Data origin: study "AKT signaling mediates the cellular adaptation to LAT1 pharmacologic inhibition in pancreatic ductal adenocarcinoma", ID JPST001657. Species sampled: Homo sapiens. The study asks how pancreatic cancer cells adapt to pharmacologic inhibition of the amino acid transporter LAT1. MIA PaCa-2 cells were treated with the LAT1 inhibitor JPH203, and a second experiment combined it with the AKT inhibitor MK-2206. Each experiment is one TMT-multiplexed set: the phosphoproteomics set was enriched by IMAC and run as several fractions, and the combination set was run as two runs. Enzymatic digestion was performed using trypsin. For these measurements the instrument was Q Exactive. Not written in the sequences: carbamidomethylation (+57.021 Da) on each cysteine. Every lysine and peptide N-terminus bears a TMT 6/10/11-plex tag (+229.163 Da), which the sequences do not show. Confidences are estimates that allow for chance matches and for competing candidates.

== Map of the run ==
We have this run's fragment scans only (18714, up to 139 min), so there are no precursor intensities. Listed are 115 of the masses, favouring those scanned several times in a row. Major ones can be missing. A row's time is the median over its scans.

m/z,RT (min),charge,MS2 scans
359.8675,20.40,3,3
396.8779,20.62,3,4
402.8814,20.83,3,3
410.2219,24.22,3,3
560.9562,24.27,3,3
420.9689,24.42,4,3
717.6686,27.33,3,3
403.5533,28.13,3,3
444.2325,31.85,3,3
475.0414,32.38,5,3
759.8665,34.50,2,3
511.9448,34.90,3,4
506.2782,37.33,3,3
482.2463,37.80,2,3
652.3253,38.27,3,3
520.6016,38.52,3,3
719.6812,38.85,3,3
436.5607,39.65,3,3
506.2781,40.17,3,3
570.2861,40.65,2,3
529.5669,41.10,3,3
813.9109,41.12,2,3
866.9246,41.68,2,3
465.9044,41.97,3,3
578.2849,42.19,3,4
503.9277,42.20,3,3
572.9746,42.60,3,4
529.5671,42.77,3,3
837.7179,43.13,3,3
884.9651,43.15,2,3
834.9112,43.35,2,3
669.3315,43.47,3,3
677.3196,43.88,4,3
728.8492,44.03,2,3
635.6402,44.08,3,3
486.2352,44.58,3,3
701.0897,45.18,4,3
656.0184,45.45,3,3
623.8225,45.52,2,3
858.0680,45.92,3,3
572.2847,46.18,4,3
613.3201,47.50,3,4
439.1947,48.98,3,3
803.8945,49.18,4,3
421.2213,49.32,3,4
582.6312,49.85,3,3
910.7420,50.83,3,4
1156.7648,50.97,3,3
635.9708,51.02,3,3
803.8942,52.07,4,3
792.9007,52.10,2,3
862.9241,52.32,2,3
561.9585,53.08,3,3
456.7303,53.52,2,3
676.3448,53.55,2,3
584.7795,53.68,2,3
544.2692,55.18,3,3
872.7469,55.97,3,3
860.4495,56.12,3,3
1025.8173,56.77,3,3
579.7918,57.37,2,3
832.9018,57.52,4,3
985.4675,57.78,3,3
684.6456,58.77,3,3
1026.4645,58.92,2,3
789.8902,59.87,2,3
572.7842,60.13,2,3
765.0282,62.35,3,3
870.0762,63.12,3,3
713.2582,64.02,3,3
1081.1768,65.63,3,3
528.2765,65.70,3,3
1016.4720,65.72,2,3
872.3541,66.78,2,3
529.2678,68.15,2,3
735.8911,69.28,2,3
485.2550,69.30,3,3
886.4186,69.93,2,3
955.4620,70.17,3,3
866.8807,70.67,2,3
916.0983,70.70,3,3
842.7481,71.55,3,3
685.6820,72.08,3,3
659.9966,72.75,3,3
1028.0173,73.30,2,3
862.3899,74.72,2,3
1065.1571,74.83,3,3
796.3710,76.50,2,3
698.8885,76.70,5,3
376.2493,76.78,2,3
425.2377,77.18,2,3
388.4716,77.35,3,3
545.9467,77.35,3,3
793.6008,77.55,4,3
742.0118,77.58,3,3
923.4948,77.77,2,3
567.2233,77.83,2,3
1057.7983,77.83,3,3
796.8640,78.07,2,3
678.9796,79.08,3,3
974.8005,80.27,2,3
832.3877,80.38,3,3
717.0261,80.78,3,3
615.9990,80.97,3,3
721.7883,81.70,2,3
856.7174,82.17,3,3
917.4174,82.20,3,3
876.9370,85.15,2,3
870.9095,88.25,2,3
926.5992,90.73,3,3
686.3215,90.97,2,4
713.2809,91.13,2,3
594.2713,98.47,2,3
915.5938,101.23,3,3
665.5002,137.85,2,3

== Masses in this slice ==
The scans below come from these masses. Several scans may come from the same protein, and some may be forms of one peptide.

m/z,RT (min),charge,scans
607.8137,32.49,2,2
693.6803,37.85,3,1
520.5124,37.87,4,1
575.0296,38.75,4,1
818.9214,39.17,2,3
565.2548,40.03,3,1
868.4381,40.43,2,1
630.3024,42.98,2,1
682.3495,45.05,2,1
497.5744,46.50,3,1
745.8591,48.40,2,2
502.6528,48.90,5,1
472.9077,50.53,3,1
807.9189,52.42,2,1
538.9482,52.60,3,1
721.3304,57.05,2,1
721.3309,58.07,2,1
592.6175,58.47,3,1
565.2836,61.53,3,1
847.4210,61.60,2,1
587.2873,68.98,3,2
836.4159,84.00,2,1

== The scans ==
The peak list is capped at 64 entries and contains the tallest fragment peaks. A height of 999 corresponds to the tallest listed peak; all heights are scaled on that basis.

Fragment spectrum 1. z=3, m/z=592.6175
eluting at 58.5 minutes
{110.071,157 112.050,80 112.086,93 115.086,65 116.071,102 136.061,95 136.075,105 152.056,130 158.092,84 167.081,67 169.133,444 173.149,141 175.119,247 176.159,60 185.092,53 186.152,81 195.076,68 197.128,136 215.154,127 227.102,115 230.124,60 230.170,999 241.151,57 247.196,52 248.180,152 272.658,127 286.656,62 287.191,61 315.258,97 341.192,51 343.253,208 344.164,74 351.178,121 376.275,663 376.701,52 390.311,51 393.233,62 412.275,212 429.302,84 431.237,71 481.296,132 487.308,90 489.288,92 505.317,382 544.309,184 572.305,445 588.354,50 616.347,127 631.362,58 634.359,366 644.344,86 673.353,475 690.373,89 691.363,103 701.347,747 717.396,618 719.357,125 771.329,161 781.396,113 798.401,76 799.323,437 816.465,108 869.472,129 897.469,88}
Candidate peptides: {"LS(ph)CEPVM(ox)EEK": "99%"}
Peak assignments:
ion	m/z
intact tag	230.170
a1	315.258
b1	343.253
internal PVM(ox)	344.164
y1	376.275
b2-H3PO4	412.275
y2-H2O	487.308
y2	505.317
b3-H3PO4	572.305
y3-H2O	616.347
y3	634.359
b4-H3PO4	701.347
y4-CH4SO	717.396
a4	771.329
y4	781.396
b5-H3PO4	798.401
b4	799.323
y5-CH4SO	816.465
b6-H3PO4	897.469

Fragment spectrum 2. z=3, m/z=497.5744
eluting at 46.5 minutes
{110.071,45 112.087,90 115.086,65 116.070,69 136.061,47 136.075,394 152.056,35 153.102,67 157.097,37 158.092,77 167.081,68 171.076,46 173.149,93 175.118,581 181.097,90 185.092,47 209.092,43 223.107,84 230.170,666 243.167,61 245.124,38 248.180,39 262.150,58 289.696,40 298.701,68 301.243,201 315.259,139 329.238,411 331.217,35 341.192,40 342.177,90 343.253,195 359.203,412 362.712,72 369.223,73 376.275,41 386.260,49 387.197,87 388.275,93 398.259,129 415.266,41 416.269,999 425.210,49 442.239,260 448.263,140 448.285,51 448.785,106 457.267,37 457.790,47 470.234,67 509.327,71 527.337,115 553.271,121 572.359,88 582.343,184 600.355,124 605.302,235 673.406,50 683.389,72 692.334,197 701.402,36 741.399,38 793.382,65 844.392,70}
Candidate peptides: {"VSPSTSYT(ph)PSR": "99%"}
Peak assignments:
ion	m/z
imm. R-NH3	112.087
imm. Y	136.075
internal SP-CO	157.097
y1-NH3	158.092
internal SP-H2O	167.081
y1	175.118
internal SP	185.092
intact tag	230.170
y2-NH3	245.124
y2	262.150
a1	301.243
b1	329.238
y3-H2O	341.192
y3-NH3	342.177
y3	359.203
a2	388.275
b2-H2O	398.259
b2	416.269
y4-H3PO4	442.239
a4	572.359
b4-H2O	582.343
b4	600.355
y5-H3PO4	605.302
a5	673.406
b5-H2O	683.389
y6-H3PO4	692.334
b5	701.402
y7-H3PO4	793.382

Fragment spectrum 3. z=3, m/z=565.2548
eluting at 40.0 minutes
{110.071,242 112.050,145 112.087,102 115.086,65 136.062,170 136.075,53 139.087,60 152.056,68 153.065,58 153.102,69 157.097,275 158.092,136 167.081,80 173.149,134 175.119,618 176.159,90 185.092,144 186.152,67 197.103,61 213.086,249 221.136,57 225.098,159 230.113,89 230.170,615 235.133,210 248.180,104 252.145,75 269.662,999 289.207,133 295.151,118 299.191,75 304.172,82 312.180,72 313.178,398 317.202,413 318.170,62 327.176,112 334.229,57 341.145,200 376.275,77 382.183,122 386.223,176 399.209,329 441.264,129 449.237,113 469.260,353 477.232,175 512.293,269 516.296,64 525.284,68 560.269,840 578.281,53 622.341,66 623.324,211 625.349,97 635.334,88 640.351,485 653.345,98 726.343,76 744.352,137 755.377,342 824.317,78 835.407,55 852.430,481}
Candidate peptides: {"SCT(ph)PSPDQISHR": "85%", "SCTPS(ph)PDQISHR": "10%"}
The peaks do not settle the modification site.
Peak assignments (top candidate):
ion	m/z
imm. H	110.071
imm. R-NH3	112.087
internal PS-CO	157.097
y1-NH3	158.092
internal PS-H2O	167.081
y1	175.119
internal PS	185.092
internal SH-CO	197.103
internal PD	213.086
internal SH	225.098
intact tag	230.170
a1	289.207
y2-NH3	295.151
y2	312.180
b1	317.202
internal PDQ	341.145
y3-NH3	382.183
y3	399.209
a2	449.237
b2	477.232
y4	512.293
b3-H3PO4	560.269
y5-H2O	622.341
y5-NH3	623.324
y5	640.351
b5-H3PO4	744.352
y6	755.377
b5-H2O	824.317
y7-NH3	835.407
y7	852.430

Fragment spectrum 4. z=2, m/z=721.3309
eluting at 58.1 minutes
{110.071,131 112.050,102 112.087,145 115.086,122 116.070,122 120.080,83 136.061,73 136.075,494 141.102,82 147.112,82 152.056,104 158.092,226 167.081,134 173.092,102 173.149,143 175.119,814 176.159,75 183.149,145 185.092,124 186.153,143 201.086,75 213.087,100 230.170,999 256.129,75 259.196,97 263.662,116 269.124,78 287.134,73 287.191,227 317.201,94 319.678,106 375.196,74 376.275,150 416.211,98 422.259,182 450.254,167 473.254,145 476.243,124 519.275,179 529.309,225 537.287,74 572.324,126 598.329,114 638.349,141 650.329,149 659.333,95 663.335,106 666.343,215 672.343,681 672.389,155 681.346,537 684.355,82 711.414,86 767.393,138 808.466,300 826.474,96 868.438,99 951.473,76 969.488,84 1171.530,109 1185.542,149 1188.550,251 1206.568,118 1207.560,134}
Candidate peptides: {"GYSFT(ph)TTAER": "55%", "GYSFTT(ph)TAER": "35%"}
The peaks do not settle the modification site.
Peak assignments (top candidate):
ion	m/z
imm. R-NH3	112.087
imm. F	120.080
imm. Y	136.075
y1-NH3	158.092
y1	175.119
intact tag	230.170
a1	259.196
y2-NH3	287.134
b1	287.191
y3	375.196
a2	422.259
b2	450.254
y4	476.243
b3-H2O	519.275
b3	537.287
b4-H2O	666.343
prec-H3PO4++	672.343
b4	684.355
b5-H3PO4	767.393
b6-H3PO4	868.438
b7-H3PO4	969.488

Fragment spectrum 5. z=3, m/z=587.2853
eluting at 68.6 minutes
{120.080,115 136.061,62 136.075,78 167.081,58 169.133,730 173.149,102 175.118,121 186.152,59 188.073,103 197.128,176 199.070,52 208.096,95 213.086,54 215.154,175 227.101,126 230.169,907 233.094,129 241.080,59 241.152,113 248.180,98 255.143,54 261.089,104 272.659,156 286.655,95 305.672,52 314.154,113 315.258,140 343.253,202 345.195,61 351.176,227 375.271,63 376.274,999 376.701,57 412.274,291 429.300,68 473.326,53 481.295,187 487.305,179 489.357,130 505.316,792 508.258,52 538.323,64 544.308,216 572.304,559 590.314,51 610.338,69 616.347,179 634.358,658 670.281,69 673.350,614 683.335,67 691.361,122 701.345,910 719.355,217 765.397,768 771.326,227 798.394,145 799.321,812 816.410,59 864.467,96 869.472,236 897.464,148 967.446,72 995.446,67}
Against scan 1, the neutral mass is about 16.00 Da lighter. Shared peaks include scan 1's b1, b4, y1, y2 and y3. Moved by the same mass: that scan's y4 to 765.397.
Candidate peptides: {"LS(ph)CEPVMEEK": "99%"}
Peak assignments:
ion	m/z
internal PV-CO	169.133
internal PV	197.128
internal EP	227.101
intact tag	230.169
internal ME-CO	233.094
internal ME	261.089
a1	315.258
b1	343.253
y1	376.274
b2-H3PO4	412.274
y2-H2O	487.305
y2	505.316
b3-H3PO4	572.304
y3-H2O	616.347
y3	634.358
b3	670.281
b4-H3PO4	701.345
y4	765.397
a4	771.326
b5-H3PO4	798.394
b4	799.321
y5	864.467
b6-H3PO4	897.464
a6	967.446
b6	995.446

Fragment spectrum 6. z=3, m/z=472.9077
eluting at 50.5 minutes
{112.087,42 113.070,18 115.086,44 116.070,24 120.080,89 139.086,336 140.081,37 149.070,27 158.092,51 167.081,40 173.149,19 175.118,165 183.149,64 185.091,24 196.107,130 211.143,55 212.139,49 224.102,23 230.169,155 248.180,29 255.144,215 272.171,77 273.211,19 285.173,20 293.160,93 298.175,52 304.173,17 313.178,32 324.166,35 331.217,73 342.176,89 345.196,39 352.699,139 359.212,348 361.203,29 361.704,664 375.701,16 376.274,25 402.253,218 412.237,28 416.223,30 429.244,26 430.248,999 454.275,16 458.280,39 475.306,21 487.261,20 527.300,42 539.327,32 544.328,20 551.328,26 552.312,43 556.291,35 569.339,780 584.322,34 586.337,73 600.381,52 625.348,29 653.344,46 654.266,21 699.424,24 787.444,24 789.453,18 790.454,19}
Candidate peptides: {"EAPGS(ph)PPLSPR": "99%"}
Peak assignments:
ion	m/z
imm. R-NH3	112.087
y1-NH3	158.092
internal SP-H2O	167.081
y1	175.118
internal PL-CO	183.149
internal SP	185.091
internal PL	211.143
intact tag	230.169
y2-NH3	255.144
y2	272.171
y5++	285.173
internal PLS	298.175
a1	331.217
y3-NH3	342.176
b1	359.212
a2	402.253
b2-H2O	412.237
b2	430.248
y4-H2O	454.275
b3	527.300
y5-H2O	551.328
y5-NH3	552.312
y5	569.339
b4	584.322
b5-H3PO4	653.344

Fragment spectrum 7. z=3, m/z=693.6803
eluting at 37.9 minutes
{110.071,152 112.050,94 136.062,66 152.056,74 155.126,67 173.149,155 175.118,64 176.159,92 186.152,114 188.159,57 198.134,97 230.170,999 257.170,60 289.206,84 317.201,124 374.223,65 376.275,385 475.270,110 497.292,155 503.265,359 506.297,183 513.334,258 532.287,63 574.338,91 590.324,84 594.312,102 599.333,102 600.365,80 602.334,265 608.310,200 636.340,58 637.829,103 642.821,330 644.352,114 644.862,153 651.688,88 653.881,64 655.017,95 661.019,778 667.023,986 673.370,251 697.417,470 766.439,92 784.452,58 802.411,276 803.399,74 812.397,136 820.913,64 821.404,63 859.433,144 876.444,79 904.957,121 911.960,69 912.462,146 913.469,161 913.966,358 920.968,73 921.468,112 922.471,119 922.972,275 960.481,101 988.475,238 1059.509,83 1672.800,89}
Candidate peptides: {"SGEVAEGEARS(ph)PSHK": "99%"}
Peak assignments:
ion	m/z
imm. H	110.071
intact tag	230.170
y2++	257.170
a1	289.206
b1	317.201
b2	374.223
y1	376.275
a3	475.270
y7-H3PO4++	497.292
b3	503.265
y2	513.334
a4	574.338
y9-H3PO4++	590.324
y3	600.365
b4	602.334
b10++	608.310
b11-H3PO4++	642.821
prec-H3PO4+++	661.019
b5	673.370
y4	697.417
y5-H3PO4	766.439
b6	802.411
b14-H3PO4++	803.399
b7	859.433
a8	960.481
b8	988.475
b9	1059.509

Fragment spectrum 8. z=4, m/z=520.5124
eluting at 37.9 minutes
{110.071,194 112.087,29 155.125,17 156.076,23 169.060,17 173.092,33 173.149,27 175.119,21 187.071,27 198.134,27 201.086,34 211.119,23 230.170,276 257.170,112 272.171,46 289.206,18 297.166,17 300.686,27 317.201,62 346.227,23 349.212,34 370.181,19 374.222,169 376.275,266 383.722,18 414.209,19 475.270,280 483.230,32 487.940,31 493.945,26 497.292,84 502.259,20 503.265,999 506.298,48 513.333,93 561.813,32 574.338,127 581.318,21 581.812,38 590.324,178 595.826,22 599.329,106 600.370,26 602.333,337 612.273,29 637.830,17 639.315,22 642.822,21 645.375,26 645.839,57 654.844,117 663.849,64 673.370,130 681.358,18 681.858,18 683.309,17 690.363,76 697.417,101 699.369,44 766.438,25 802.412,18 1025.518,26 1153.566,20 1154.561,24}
Same neutral mass as scan 7, at another charge and at about the same time. The peaks in common include scan 7's b4, b5, b6, y1, y2, y2++, y3 and y4.
Candidate peptides: {"SGEVAEGEARS(ph)PSHK": "99%"}
Peak assignments:
ion	m/z
imm. H	110.071
imm. R-NH3	112.087
internal GE-H2O	169.060
internal AE-CO	173.092
internal GE	187.071
internal AE	201.086
intact tag	230.170
y2++	257.170
a1	289.206
y3++	300.686
b1	317.201
a2	346.227
y4++	349.212
b2	374.222
y1	376.275
y5-H3PO4++	383.722
internal GEAR	414.209
a3	475.270
y7-H3PO4++	497.292
b3	503.265
y2	513.333
y8-H3PO4++	561.813
a4	574.338
y9-H3PO4++	590.324
y3	600.370
b4	602.333
y9++	639.315
b11-H3PO4++	642.822
a5	645.375
y10-H3PO4++	654.844
b5	673.370
y11-H3PO4++	690.363
y4	697.417
y5-H3PO4	766.438
b6	802.412

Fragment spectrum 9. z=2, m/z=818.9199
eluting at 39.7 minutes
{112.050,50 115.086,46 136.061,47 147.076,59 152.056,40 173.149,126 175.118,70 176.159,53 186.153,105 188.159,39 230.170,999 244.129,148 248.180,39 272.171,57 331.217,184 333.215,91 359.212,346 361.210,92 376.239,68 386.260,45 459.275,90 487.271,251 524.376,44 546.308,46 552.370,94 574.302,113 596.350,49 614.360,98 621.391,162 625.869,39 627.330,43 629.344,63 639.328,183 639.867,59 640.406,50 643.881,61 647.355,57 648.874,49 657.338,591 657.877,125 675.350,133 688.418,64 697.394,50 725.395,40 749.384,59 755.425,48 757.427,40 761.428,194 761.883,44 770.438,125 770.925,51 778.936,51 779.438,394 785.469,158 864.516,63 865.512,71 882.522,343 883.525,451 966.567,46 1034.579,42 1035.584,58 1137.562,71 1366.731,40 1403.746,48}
Candidate peptides: {"EQST(ph)PPKSPQ": "98%"}
Peak assignments:
ion	m/z
y1	147.076
intact tag	230.170
y2	244.129
a1	331.217
b1	359.212
a2	459.275
b2	487.271
a3	546.308
internal PPK	552.370
b3	574.302
b4-H3PO4	657.338
y4	688.418
y5	785.469
y6-H2O	864.516
y6	882.522

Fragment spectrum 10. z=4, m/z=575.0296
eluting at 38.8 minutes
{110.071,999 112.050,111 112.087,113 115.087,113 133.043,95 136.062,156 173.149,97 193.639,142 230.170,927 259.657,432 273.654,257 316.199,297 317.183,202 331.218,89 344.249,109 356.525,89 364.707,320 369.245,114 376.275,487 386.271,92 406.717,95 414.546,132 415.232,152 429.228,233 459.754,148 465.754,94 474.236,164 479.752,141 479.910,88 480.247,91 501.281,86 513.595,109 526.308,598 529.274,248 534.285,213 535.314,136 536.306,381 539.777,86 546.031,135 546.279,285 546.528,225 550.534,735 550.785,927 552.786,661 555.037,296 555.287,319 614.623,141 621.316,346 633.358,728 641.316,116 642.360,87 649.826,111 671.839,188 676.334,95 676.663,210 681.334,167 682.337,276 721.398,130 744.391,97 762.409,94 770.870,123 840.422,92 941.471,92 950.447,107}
Candidate peptides: {"RCLS(ph)ETHGEREPCK": "99%"}
Peak assignments:
ion	m/z
imm. H	110.071
imm. R-NH3	112.087
imm. C(cam)	133.043
b1++	193.639
intact tag	230.170
b2++	273.654
y3++	317.183
b4-H3PO4++	364.707
y1	376.275
b1	386.271
y8+++	414.546
b5-H3PO4++	429.228
y5++	459.754
b6-H3PO4++	479.752
b2-NH3	529.274
y2	536.306
prec-H3PO4++++	550.534
prec-H3PO4++++ 13C	550.785
y7++	552.786
y8++	621.316
y3	633.358
b9-H3PO4++	641.316
b3-NH3	642.360
y9++	671.839
y4-H2O	744.391
y11-H3PO4++	770.870

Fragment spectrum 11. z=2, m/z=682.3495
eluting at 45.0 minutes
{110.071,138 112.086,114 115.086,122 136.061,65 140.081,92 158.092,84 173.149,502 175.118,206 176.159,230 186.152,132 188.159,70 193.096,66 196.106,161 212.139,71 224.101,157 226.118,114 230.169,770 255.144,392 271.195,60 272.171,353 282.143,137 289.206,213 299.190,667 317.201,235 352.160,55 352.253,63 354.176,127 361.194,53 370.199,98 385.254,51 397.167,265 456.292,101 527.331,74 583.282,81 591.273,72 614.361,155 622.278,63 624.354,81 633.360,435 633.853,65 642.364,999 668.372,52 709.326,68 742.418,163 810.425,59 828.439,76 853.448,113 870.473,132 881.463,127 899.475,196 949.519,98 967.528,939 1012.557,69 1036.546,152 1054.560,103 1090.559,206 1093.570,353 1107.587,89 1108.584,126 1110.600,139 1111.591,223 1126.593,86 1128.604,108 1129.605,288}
Candidate peptides: {"S(ph)PQQSAALPR": "99%"}
Peak assignments:
ion	m/z
imm. R-NH3	112.086
y1-NH3	158.092
y1	175.118
intact tag	230.169
y2-NH3	255.144
y2	272.171
internal PQQ	354.176
y3	385.254
b1	397.167
y4	456.292
y5	527.331
internal PQQSAA	583.282
y6	614.361
b3	622.278
prec-H3PO4++	633.360
y7	742.418
b6-H3PO4	810.425
y8-NH3	853.448
y8	870.473
b7-H3PO4	881.463
y9-H2O	949.519
y9	967.528

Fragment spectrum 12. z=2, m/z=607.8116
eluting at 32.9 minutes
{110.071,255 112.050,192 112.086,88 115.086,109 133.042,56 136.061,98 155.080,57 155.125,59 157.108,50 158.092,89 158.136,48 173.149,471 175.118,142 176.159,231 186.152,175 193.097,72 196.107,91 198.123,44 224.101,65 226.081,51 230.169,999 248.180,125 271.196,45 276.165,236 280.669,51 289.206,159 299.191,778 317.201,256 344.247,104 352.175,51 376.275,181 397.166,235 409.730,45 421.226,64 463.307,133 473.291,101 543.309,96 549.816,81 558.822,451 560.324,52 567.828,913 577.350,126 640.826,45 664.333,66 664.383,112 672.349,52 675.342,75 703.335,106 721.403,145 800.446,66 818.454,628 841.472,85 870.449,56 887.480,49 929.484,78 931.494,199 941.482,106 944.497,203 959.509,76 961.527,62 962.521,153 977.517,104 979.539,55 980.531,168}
Candidate peptides: {"S(ph)PGSNSK": "99%"}
Peak assignments:
ion	m/z
intact tag	230.169
y1	376.275
b1	397.166
y6++	409.730
y2	463.307
prec-H3PO4++	558.822
y3-NH3	560.324
y3	577.350
y4	664.383
y5	721.403
y6-H2O	800.446
y6	818.454

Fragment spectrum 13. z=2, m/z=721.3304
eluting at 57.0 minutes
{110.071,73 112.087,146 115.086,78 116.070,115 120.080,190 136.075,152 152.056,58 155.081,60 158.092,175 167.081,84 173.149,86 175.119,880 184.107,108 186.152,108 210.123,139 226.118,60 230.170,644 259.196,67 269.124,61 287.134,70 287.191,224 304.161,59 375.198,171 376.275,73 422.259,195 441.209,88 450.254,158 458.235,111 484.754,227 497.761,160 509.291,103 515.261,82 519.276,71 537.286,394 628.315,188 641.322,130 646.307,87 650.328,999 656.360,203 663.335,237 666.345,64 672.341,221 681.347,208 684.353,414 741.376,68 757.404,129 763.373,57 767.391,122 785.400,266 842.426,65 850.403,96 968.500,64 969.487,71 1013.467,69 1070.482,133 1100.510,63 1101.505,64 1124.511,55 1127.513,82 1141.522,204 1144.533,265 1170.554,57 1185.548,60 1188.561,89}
Candidate peptides: {"GYSFTTT(ph)AER": "95%"}
Peak assignments:
ion	m/z
imm. R-NH3	112.087
imm. F	120.080
imm. Y	136.075
y1-NH3	158.092
y1	175.119
intact tag	230.170
a1	259.196
y2-NH3	287.134
b1	287.191
y2	304.161
y3	375.198
a2	422.259
b2	450.254
y4-H3PO4	458.235
a3	509.291
b3-H2O	519.276
b3	537.286
a4	656.360
b4-H2O	666.345
prec-H3PO4++	672.341
b4	684.353
a5	757.404
b5-H2O	767.391
b5	785.400
b7-H3PO4	969.487

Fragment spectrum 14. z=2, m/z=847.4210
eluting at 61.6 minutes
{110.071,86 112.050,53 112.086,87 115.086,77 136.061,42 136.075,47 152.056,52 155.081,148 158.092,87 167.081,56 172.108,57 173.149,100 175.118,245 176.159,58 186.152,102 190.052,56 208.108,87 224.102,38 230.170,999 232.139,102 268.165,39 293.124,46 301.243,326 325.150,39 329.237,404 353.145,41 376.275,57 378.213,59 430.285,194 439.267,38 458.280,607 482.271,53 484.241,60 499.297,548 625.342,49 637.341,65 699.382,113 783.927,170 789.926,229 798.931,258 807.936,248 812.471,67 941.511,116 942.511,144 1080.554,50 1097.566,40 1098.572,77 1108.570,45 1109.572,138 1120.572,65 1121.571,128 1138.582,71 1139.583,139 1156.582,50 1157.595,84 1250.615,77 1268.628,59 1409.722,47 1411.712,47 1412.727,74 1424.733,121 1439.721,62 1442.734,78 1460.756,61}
Candidate peptides: {"VEPGSLESS(ph)PGLGR": "85%", "VEPGSLES(ph)SPGLGR": "15%"}
The peaks do not settle the modification site.
Peak assignments (top candidate):
ion	m/z
imm. R-NH3	112.086
y1-NH3	158.092
y1	175.118
intact tag	230.170
y2	232.139
internal PGL	268.165
a1	301.243
b1	329.237
a2	430.285
b2	458.280
y5-NH3	482.271
internal PGSLE	484.241
y5	499.297
b5	699.382
b6	812.471
b7	941.511
b9-H3PO4	1097.566
y12-H3PO4	1138.582

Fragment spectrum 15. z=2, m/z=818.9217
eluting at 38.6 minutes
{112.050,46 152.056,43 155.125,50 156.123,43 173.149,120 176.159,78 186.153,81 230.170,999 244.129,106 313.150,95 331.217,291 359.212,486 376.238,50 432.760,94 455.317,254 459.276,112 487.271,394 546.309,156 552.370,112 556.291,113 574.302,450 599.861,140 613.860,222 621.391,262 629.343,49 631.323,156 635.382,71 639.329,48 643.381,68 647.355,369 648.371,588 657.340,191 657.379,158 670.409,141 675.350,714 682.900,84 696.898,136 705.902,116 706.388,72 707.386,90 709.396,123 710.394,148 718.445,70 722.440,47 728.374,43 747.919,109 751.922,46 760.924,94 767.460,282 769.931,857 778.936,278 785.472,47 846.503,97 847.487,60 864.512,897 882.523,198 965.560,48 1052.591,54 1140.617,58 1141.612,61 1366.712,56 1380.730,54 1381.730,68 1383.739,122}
The same precursor as scan 9. A modification may sit on another residue here, which would move the fragments between the two sites. Shared peaks include scan 9's b1, b2, b3 and y2.
Candidate peptides: {"EQSTPPKS(ph)PQ": "99%"}
Peak assignments:
ion	m/z
intact tag	230.170
y2	244.129
y3-H3PO4	313.150
a1	331.217
b1	359.212
y6-H3PO4++	432.760
internal PK	455.317
a2	459.276
b2	487.271
a3	546.309
internal PPK	552.370
b3-H2O	556.291
b3	574.302
b7++	613.860
a4	647.355
b8-H3PO4++	648.371
b4-H2O	657.340
y4-H3PO4	670.409
b4	675.350
b9-H3PO4++	696.898
y5-H3PO4	767.460
prec-H3PO4++	769.931
y6-H3PO4	864.512
y7-H3PO4	965.560
y8-H3PO4	1052.591

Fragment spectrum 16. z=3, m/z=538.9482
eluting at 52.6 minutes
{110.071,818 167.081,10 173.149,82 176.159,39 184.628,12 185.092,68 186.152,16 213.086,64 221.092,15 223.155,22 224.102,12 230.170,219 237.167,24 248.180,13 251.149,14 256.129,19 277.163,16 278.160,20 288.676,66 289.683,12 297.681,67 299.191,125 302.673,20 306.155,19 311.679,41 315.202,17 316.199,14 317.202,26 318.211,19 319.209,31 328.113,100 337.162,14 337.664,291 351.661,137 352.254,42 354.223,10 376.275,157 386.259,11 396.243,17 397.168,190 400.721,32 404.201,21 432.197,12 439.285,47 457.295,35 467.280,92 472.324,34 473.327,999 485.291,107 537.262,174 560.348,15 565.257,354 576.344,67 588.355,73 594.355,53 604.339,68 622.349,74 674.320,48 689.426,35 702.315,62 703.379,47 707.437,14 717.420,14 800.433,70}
Candidate peptides: {"S(ph)PAHLPDDPK": "99%"}
Peak assignments:
ion	m/z
imm. H	110.071
internal PD-CO	185.092
internal PD	213.086
internal HL-CO	223.155
intact tag	230.170
y2++	237.167
internal HL	251.149
b4-H3PO4++	302.673
internal PAH	306.155
internal PDD	328.113
b4++	351.661
y1	376.275
b2-H3PO4	396.243
b1	397.168
y5++	400.721
b3-H3PO4	467.280
y2	473.327
a3	537.262
b3	565.257
y3	588.355
b4-H3PO4	604.339
a4	674.320
b4	702.315
y4	703.379
b5-H3PO4	717.420
y5	800.433

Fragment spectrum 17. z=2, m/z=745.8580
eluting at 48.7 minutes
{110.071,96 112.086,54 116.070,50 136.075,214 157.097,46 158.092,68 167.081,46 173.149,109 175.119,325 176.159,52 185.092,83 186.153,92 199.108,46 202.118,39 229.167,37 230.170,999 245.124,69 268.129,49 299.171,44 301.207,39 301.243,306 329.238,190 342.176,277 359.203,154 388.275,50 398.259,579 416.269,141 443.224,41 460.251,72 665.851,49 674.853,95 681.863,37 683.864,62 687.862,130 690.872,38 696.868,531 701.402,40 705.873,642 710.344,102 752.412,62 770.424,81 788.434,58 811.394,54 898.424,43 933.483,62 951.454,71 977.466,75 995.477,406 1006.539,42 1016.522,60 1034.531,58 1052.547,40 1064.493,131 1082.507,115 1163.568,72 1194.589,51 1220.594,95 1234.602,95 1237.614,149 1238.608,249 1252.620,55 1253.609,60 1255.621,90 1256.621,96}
Same neutral mass as scan 2, in a different charge state, but 2 min later. A modification may sit on another residue here, which would move the fragments between the two sites. Shared peaks include that scan's b1, y1 and y3.
Candidate peptides: {"VS(ph)PSTSYTPSR": "99%"}
Peak assignments:
ion	m/z
imm. R-NH3	112.086
imm. Y	136.075
internal PS-CO	157.097
y1-NH3	158.092
internal PS-H2O	167.081
y1	175.119
internal PS	185.092
internal TP	199.108
intact tag	230.170
y2-NH3	245.124
a1	301.243
b1	329.238
y3-NH3	342.176
y3	359.203
b2-H3PO4	398.259
y4-NH3	443.224
y4	460.251
prec-H3PO4++	696.868
y6	710.344
b6-H3PO4	770.424
y7	811.394
y8	898.424
b7-H3PO4	933.483
y9-H2O	977.466
y9	995.477
b8-H3PO4	1034.531
y10-H3PO4	1064.493

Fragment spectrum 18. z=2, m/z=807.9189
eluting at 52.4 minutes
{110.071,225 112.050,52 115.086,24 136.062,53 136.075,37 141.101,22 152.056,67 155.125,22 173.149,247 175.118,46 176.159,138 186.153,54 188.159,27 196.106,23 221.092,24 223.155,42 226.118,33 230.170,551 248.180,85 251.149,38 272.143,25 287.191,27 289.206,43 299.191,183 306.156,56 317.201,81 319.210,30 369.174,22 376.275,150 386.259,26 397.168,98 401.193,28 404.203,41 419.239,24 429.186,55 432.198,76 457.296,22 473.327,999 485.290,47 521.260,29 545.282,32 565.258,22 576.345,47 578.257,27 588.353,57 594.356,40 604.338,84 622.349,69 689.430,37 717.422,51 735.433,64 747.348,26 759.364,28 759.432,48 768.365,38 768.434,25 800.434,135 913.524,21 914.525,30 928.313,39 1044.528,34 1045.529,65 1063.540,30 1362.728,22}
Same neutral mass as scan 16, in a different charge state and at about the same time. Recurring here: scan 16's b1, b3, y1, y2, y3 and y5.
Candidate peptides: {"S(ph)PAHLPDDPK": "99%"}
Peak assignments:
ion	m/z
imm. H	110.071
intact tag	230.170
internal PAH	306.156
a1	369.174
y1	376.275
b1	397.168
internal PAHL	419.239
y2	473.327
b3	565.258
y3	588.353
b4-H3PO4	604.338
b5-H3PO4	717.422
y5	800.434
y6	913.524
b8-H3PO4	1044.528

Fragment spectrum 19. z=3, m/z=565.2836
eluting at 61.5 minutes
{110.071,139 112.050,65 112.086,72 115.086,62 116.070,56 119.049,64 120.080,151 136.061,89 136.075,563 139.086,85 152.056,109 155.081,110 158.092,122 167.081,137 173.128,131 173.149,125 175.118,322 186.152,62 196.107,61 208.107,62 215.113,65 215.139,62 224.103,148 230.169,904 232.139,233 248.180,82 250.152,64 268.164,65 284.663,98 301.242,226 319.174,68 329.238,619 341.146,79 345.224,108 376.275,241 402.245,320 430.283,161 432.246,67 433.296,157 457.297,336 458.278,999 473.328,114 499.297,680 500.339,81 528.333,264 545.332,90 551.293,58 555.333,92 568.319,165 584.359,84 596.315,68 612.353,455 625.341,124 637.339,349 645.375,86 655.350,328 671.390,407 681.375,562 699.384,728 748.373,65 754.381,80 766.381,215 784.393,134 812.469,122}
Same neutral mass as scan 14, at another charge and at about the same time. Recurring here: that scan's b1, b2, b5, b6, y1, y2 and y5.
Candidate peptides: {"VEPGSLESS(ph)PGLGR": "98%"}
Peak assignments:
ion	m/z
imm. R-NH3	112.086
internal PG	155.081
y1-NH3	158.092
y1	175.118
y2-NH3	215.113
intact tag	230.169
y2	232.139
y5++	250.152
internal PGL	268.164
y6-H3PO4++	284.663
a1	301.242
b1	329.238
y3	345.224
y4	402.245
a2	430.283
b2	458.278
y5	499.297
b3	555.333
y6-H3PO4	568.319
a4	584.359
b4	612.353
y7-H3PO4	655.350
a5	671.390
b5-H2O	681.375
b5	699.384
y8-H3PO4	784.393
b6	812.469

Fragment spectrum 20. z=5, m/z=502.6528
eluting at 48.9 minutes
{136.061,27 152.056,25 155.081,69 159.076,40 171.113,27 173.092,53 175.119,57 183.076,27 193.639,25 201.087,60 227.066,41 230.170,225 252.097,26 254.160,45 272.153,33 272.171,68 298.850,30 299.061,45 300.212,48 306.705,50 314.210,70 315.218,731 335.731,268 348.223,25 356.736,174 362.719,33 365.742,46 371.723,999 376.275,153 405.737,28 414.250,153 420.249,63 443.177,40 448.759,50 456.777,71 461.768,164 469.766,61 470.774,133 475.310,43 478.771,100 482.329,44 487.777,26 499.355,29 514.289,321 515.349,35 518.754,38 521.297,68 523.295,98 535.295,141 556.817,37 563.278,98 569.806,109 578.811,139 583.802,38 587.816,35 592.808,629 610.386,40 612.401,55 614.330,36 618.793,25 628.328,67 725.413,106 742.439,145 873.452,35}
Candidate peptides: {"RIQDPTEDAEAEDT(ph)PRK": "99%"}
Peak assignments:
ion	m/z
internal AE-CO	173.092
internal AE-H2O	183.076
b1++	193.639
internal AE	201.087
intact tag	230.170
internal PR	254.160
y3-NH3++	306.705
b3++	314.210
y3++	315.218
y4-H3PO4++	356.736
b4-H2O++	362.719
b4++	371.723
y1	376.275
y5-H3PO4++	414.250
b5++	420.249
internal DPTE	443.177
b6-H2O++	461.768
b6++	470.774
y6-H3PO4++	478.771
b2-NH3	482.329
b2	499.355
y7-H3PO4++	514.289
y2-NH3	515.349
y6-H2O++	518.754
b7++	535.295
y7++	563.278
y8-H3PO4++	578.811
b8-H2O++	583.802
b8++	592.808
b3-NH3	610.386
y3-NH3	612.401
y9-H3PO4++	614.330
y8-H2O++	618.793
b9++	628.328
b4-NH3	725.413
b4	742.439

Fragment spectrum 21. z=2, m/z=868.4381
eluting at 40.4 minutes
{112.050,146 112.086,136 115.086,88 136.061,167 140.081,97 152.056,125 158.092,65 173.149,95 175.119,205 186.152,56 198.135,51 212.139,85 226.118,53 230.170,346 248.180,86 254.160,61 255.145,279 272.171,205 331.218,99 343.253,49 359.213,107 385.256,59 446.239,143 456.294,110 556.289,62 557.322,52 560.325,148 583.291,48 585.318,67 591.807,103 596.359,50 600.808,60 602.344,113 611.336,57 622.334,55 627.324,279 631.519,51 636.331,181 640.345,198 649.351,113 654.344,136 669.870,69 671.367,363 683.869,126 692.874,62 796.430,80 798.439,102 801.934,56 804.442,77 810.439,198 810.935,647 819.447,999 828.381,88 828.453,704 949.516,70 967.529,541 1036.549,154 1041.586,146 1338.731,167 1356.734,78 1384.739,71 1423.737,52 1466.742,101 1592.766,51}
Relative to scan 11, this peptide measures about 372.18 Da heavier. Shared peaks include scan 11's y1, y2, y3, y4 and y9.
Candidate peptides: {"ESRS(ph)PQQSAALPR": "95%"}
Peak assignments:
ion	m/z
imm. R-NH3	112.086
y1-NH3	158.092
y1	175.119
internal PQ	226.118
intact tag	230.170
y2-H2O	254.160
y2-NH3	255.145
y2	272.171
a1	331.218
b1	359.213
y3	385.256
b2	446.239
y4	456.294
b8-H3PO4++	556.289
b3-NH3	585.318
b9-H3PO4++	591.807
b3	602.344
b10-H3PO4++	627.324
y12-H3PO4++	640.345
b4-H3PO4	671.367
b11-H3PO4++	683.869
prec-H3PO4++	819.447
y9-H2O	949.516
y9	967.529
y10-H3PO4	1036.549

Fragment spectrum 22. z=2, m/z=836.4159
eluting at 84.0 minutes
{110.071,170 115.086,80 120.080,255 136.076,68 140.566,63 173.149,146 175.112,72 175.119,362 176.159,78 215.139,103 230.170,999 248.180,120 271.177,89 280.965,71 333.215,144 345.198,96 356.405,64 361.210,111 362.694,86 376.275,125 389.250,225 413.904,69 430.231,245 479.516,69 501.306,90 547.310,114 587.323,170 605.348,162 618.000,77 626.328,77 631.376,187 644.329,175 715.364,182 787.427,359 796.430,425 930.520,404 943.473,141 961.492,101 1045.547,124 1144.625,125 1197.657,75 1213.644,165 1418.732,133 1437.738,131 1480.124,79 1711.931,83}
Candidate peptides: {"MS(ph)VDAVEIETLR": "99%"}
Peak assignments:
ion	m/z
y1	175.119
internal TL	215.139
intact tag	230.170
y2-NH3	271.177
a1	333.215
b1	361.210
y3	389.250
b2-H3PO4	430.231
y5	631.376
b4-H3PO4	644.329
b5-H3PO4	715.364
prec-H3PO4++	787.427
y8	930.520
b7-H3PO4	943.473
y9	1045.547
y10	1144.625
y11-H3PO4	1213.644

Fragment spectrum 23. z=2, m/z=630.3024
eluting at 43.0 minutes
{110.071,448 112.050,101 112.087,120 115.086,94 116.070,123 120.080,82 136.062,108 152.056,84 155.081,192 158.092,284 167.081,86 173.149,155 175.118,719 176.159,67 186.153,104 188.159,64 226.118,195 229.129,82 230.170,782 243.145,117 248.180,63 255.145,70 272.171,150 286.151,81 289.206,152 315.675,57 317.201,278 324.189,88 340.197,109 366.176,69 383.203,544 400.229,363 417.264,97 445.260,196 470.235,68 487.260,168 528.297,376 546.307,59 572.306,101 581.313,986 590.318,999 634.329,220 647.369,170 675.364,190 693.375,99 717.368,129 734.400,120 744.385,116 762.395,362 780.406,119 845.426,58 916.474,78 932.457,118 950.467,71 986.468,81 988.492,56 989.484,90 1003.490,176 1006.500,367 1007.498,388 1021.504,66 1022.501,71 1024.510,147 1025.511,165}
Candidate peptides: {"SQT(ph)FSPGAR": "85%", "SQTFS(ph)PGAR": "10%"}
The peaks do not settle the modification site.
Peak assignments (top candidate):
ion	m/z
imm. R-NH3	112.087
imm. F	120.080
internal PG	155.081
y1-NH3	158.092
y1	175.118
internal PGA	226.118
y2-NH3	229.129
intact tag	230.170
y3-NH3	286.151
a1	289.206
b1	317.201
y4-NH3	383.203
y4	400.229
a2	417.264
b2	445.260
y5-NH3	470.235
y5	487.260
b3-H3PO4	528.297
prec-H3PO4++	581.313
y6	634.329
b4-H3PO4	675.364
y7-H3PO4	717.368
b5-H3PO4	762.395
y8-H3PO4	845.426
b7-H3PO4	916.474

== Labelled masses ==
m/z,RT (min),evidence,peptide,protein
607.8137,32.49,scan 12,S(ph)PGSNSK,GTF2I
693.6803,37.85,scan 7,SGEVAEGEARS(ph)PSHK,CBX4
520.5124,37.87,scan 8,SGEVAEGEARS(ph)PSHK,CBX4
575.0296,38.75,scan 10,RCLS(ph)ETHGEREPCK,CBX4
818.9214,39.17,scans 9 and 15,EQSTPPKS(ph)PQ,LARP4B
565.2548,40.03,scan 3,SCT(ph)PSPDQISHR (site uncertain),ZC3HAV1
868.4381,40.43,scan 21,ESRS(ph)PQQSAALPR,NCAPH2
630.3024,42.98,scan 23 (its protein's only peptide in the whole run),SQT(ph)FSPGAR (site uncertain),WWC3 (rests on one peptide)
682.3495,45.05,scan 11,S(ph)PQQSAALPR,NCAPH2
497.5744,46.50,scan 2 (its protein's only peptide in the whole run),VSPSTSYT(ph)PSR,MCMBP (rests on one peptide)
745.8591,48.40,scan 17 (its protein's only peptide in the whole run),VS(ph)PSTSYTPSR,MCMBP (rests on one peptide)
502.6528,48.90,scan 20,RIQDPTEDAEAEDT(ph)PRK,NSD2
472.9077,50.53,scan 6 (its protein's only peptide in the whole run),EAPGS(ph)PPLSPR,BCL9L (rests on one peptide)
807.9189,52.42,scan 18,S(ph)PAHLPDDPK,LARP4B
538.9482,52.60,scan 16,S(ph)PAHLPDDPK,LARP4B
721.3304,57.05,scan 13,GYSFTTT(ph)AER,ACTB (or a close relative)
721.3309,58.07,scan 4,GYSFT(ph)TTAER (site uncertain),ACTB (or a close relative)
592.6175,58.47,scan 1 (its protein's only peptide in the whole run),LS(ph)CEPVM(ox)EEK,CDC42EP3 (rests on one peptide)
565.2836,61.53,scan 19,VEPGSLESS(ph)PGLGR,LARP4B
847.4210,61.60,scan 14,VEPGSLESS(ph)PGLGR (site uncertain),LARP4B
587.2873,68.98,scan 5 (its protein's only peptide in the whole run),LS(ph)CEPVMEEK,CDC42EP3 (rests on one peptide)
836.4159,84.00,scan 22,MS(ph)VDAVEIETLR,GTF2I

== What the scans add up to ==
- Scans 7, 8 and 10: 2 peptides of E3 SUMO-protein ligase CBX4 (CBX4, O00257). These scans cover residues 281-295 and 412-425 of its 560 residues.
- Scans 9, 14, 15, 16, 18 and 19: 3 peptides of La-related protein 4B (LARP4B, Q92615). These scans cover residues 480-493, 601-610 and 729-738 of its 738 residues.
- Scans 11 and 21: 2 peptides of Condensin-2 complex subunit H2 (NCAPH2, Q6IBW4). These scans cover residues 281-293 of its 605 residues.
- Scans 12 and 22: 2 peptides of General transcription factor II-I (GTF2I, P78347). These scans cover residues 102-113 and 674-680 of its 998 residues.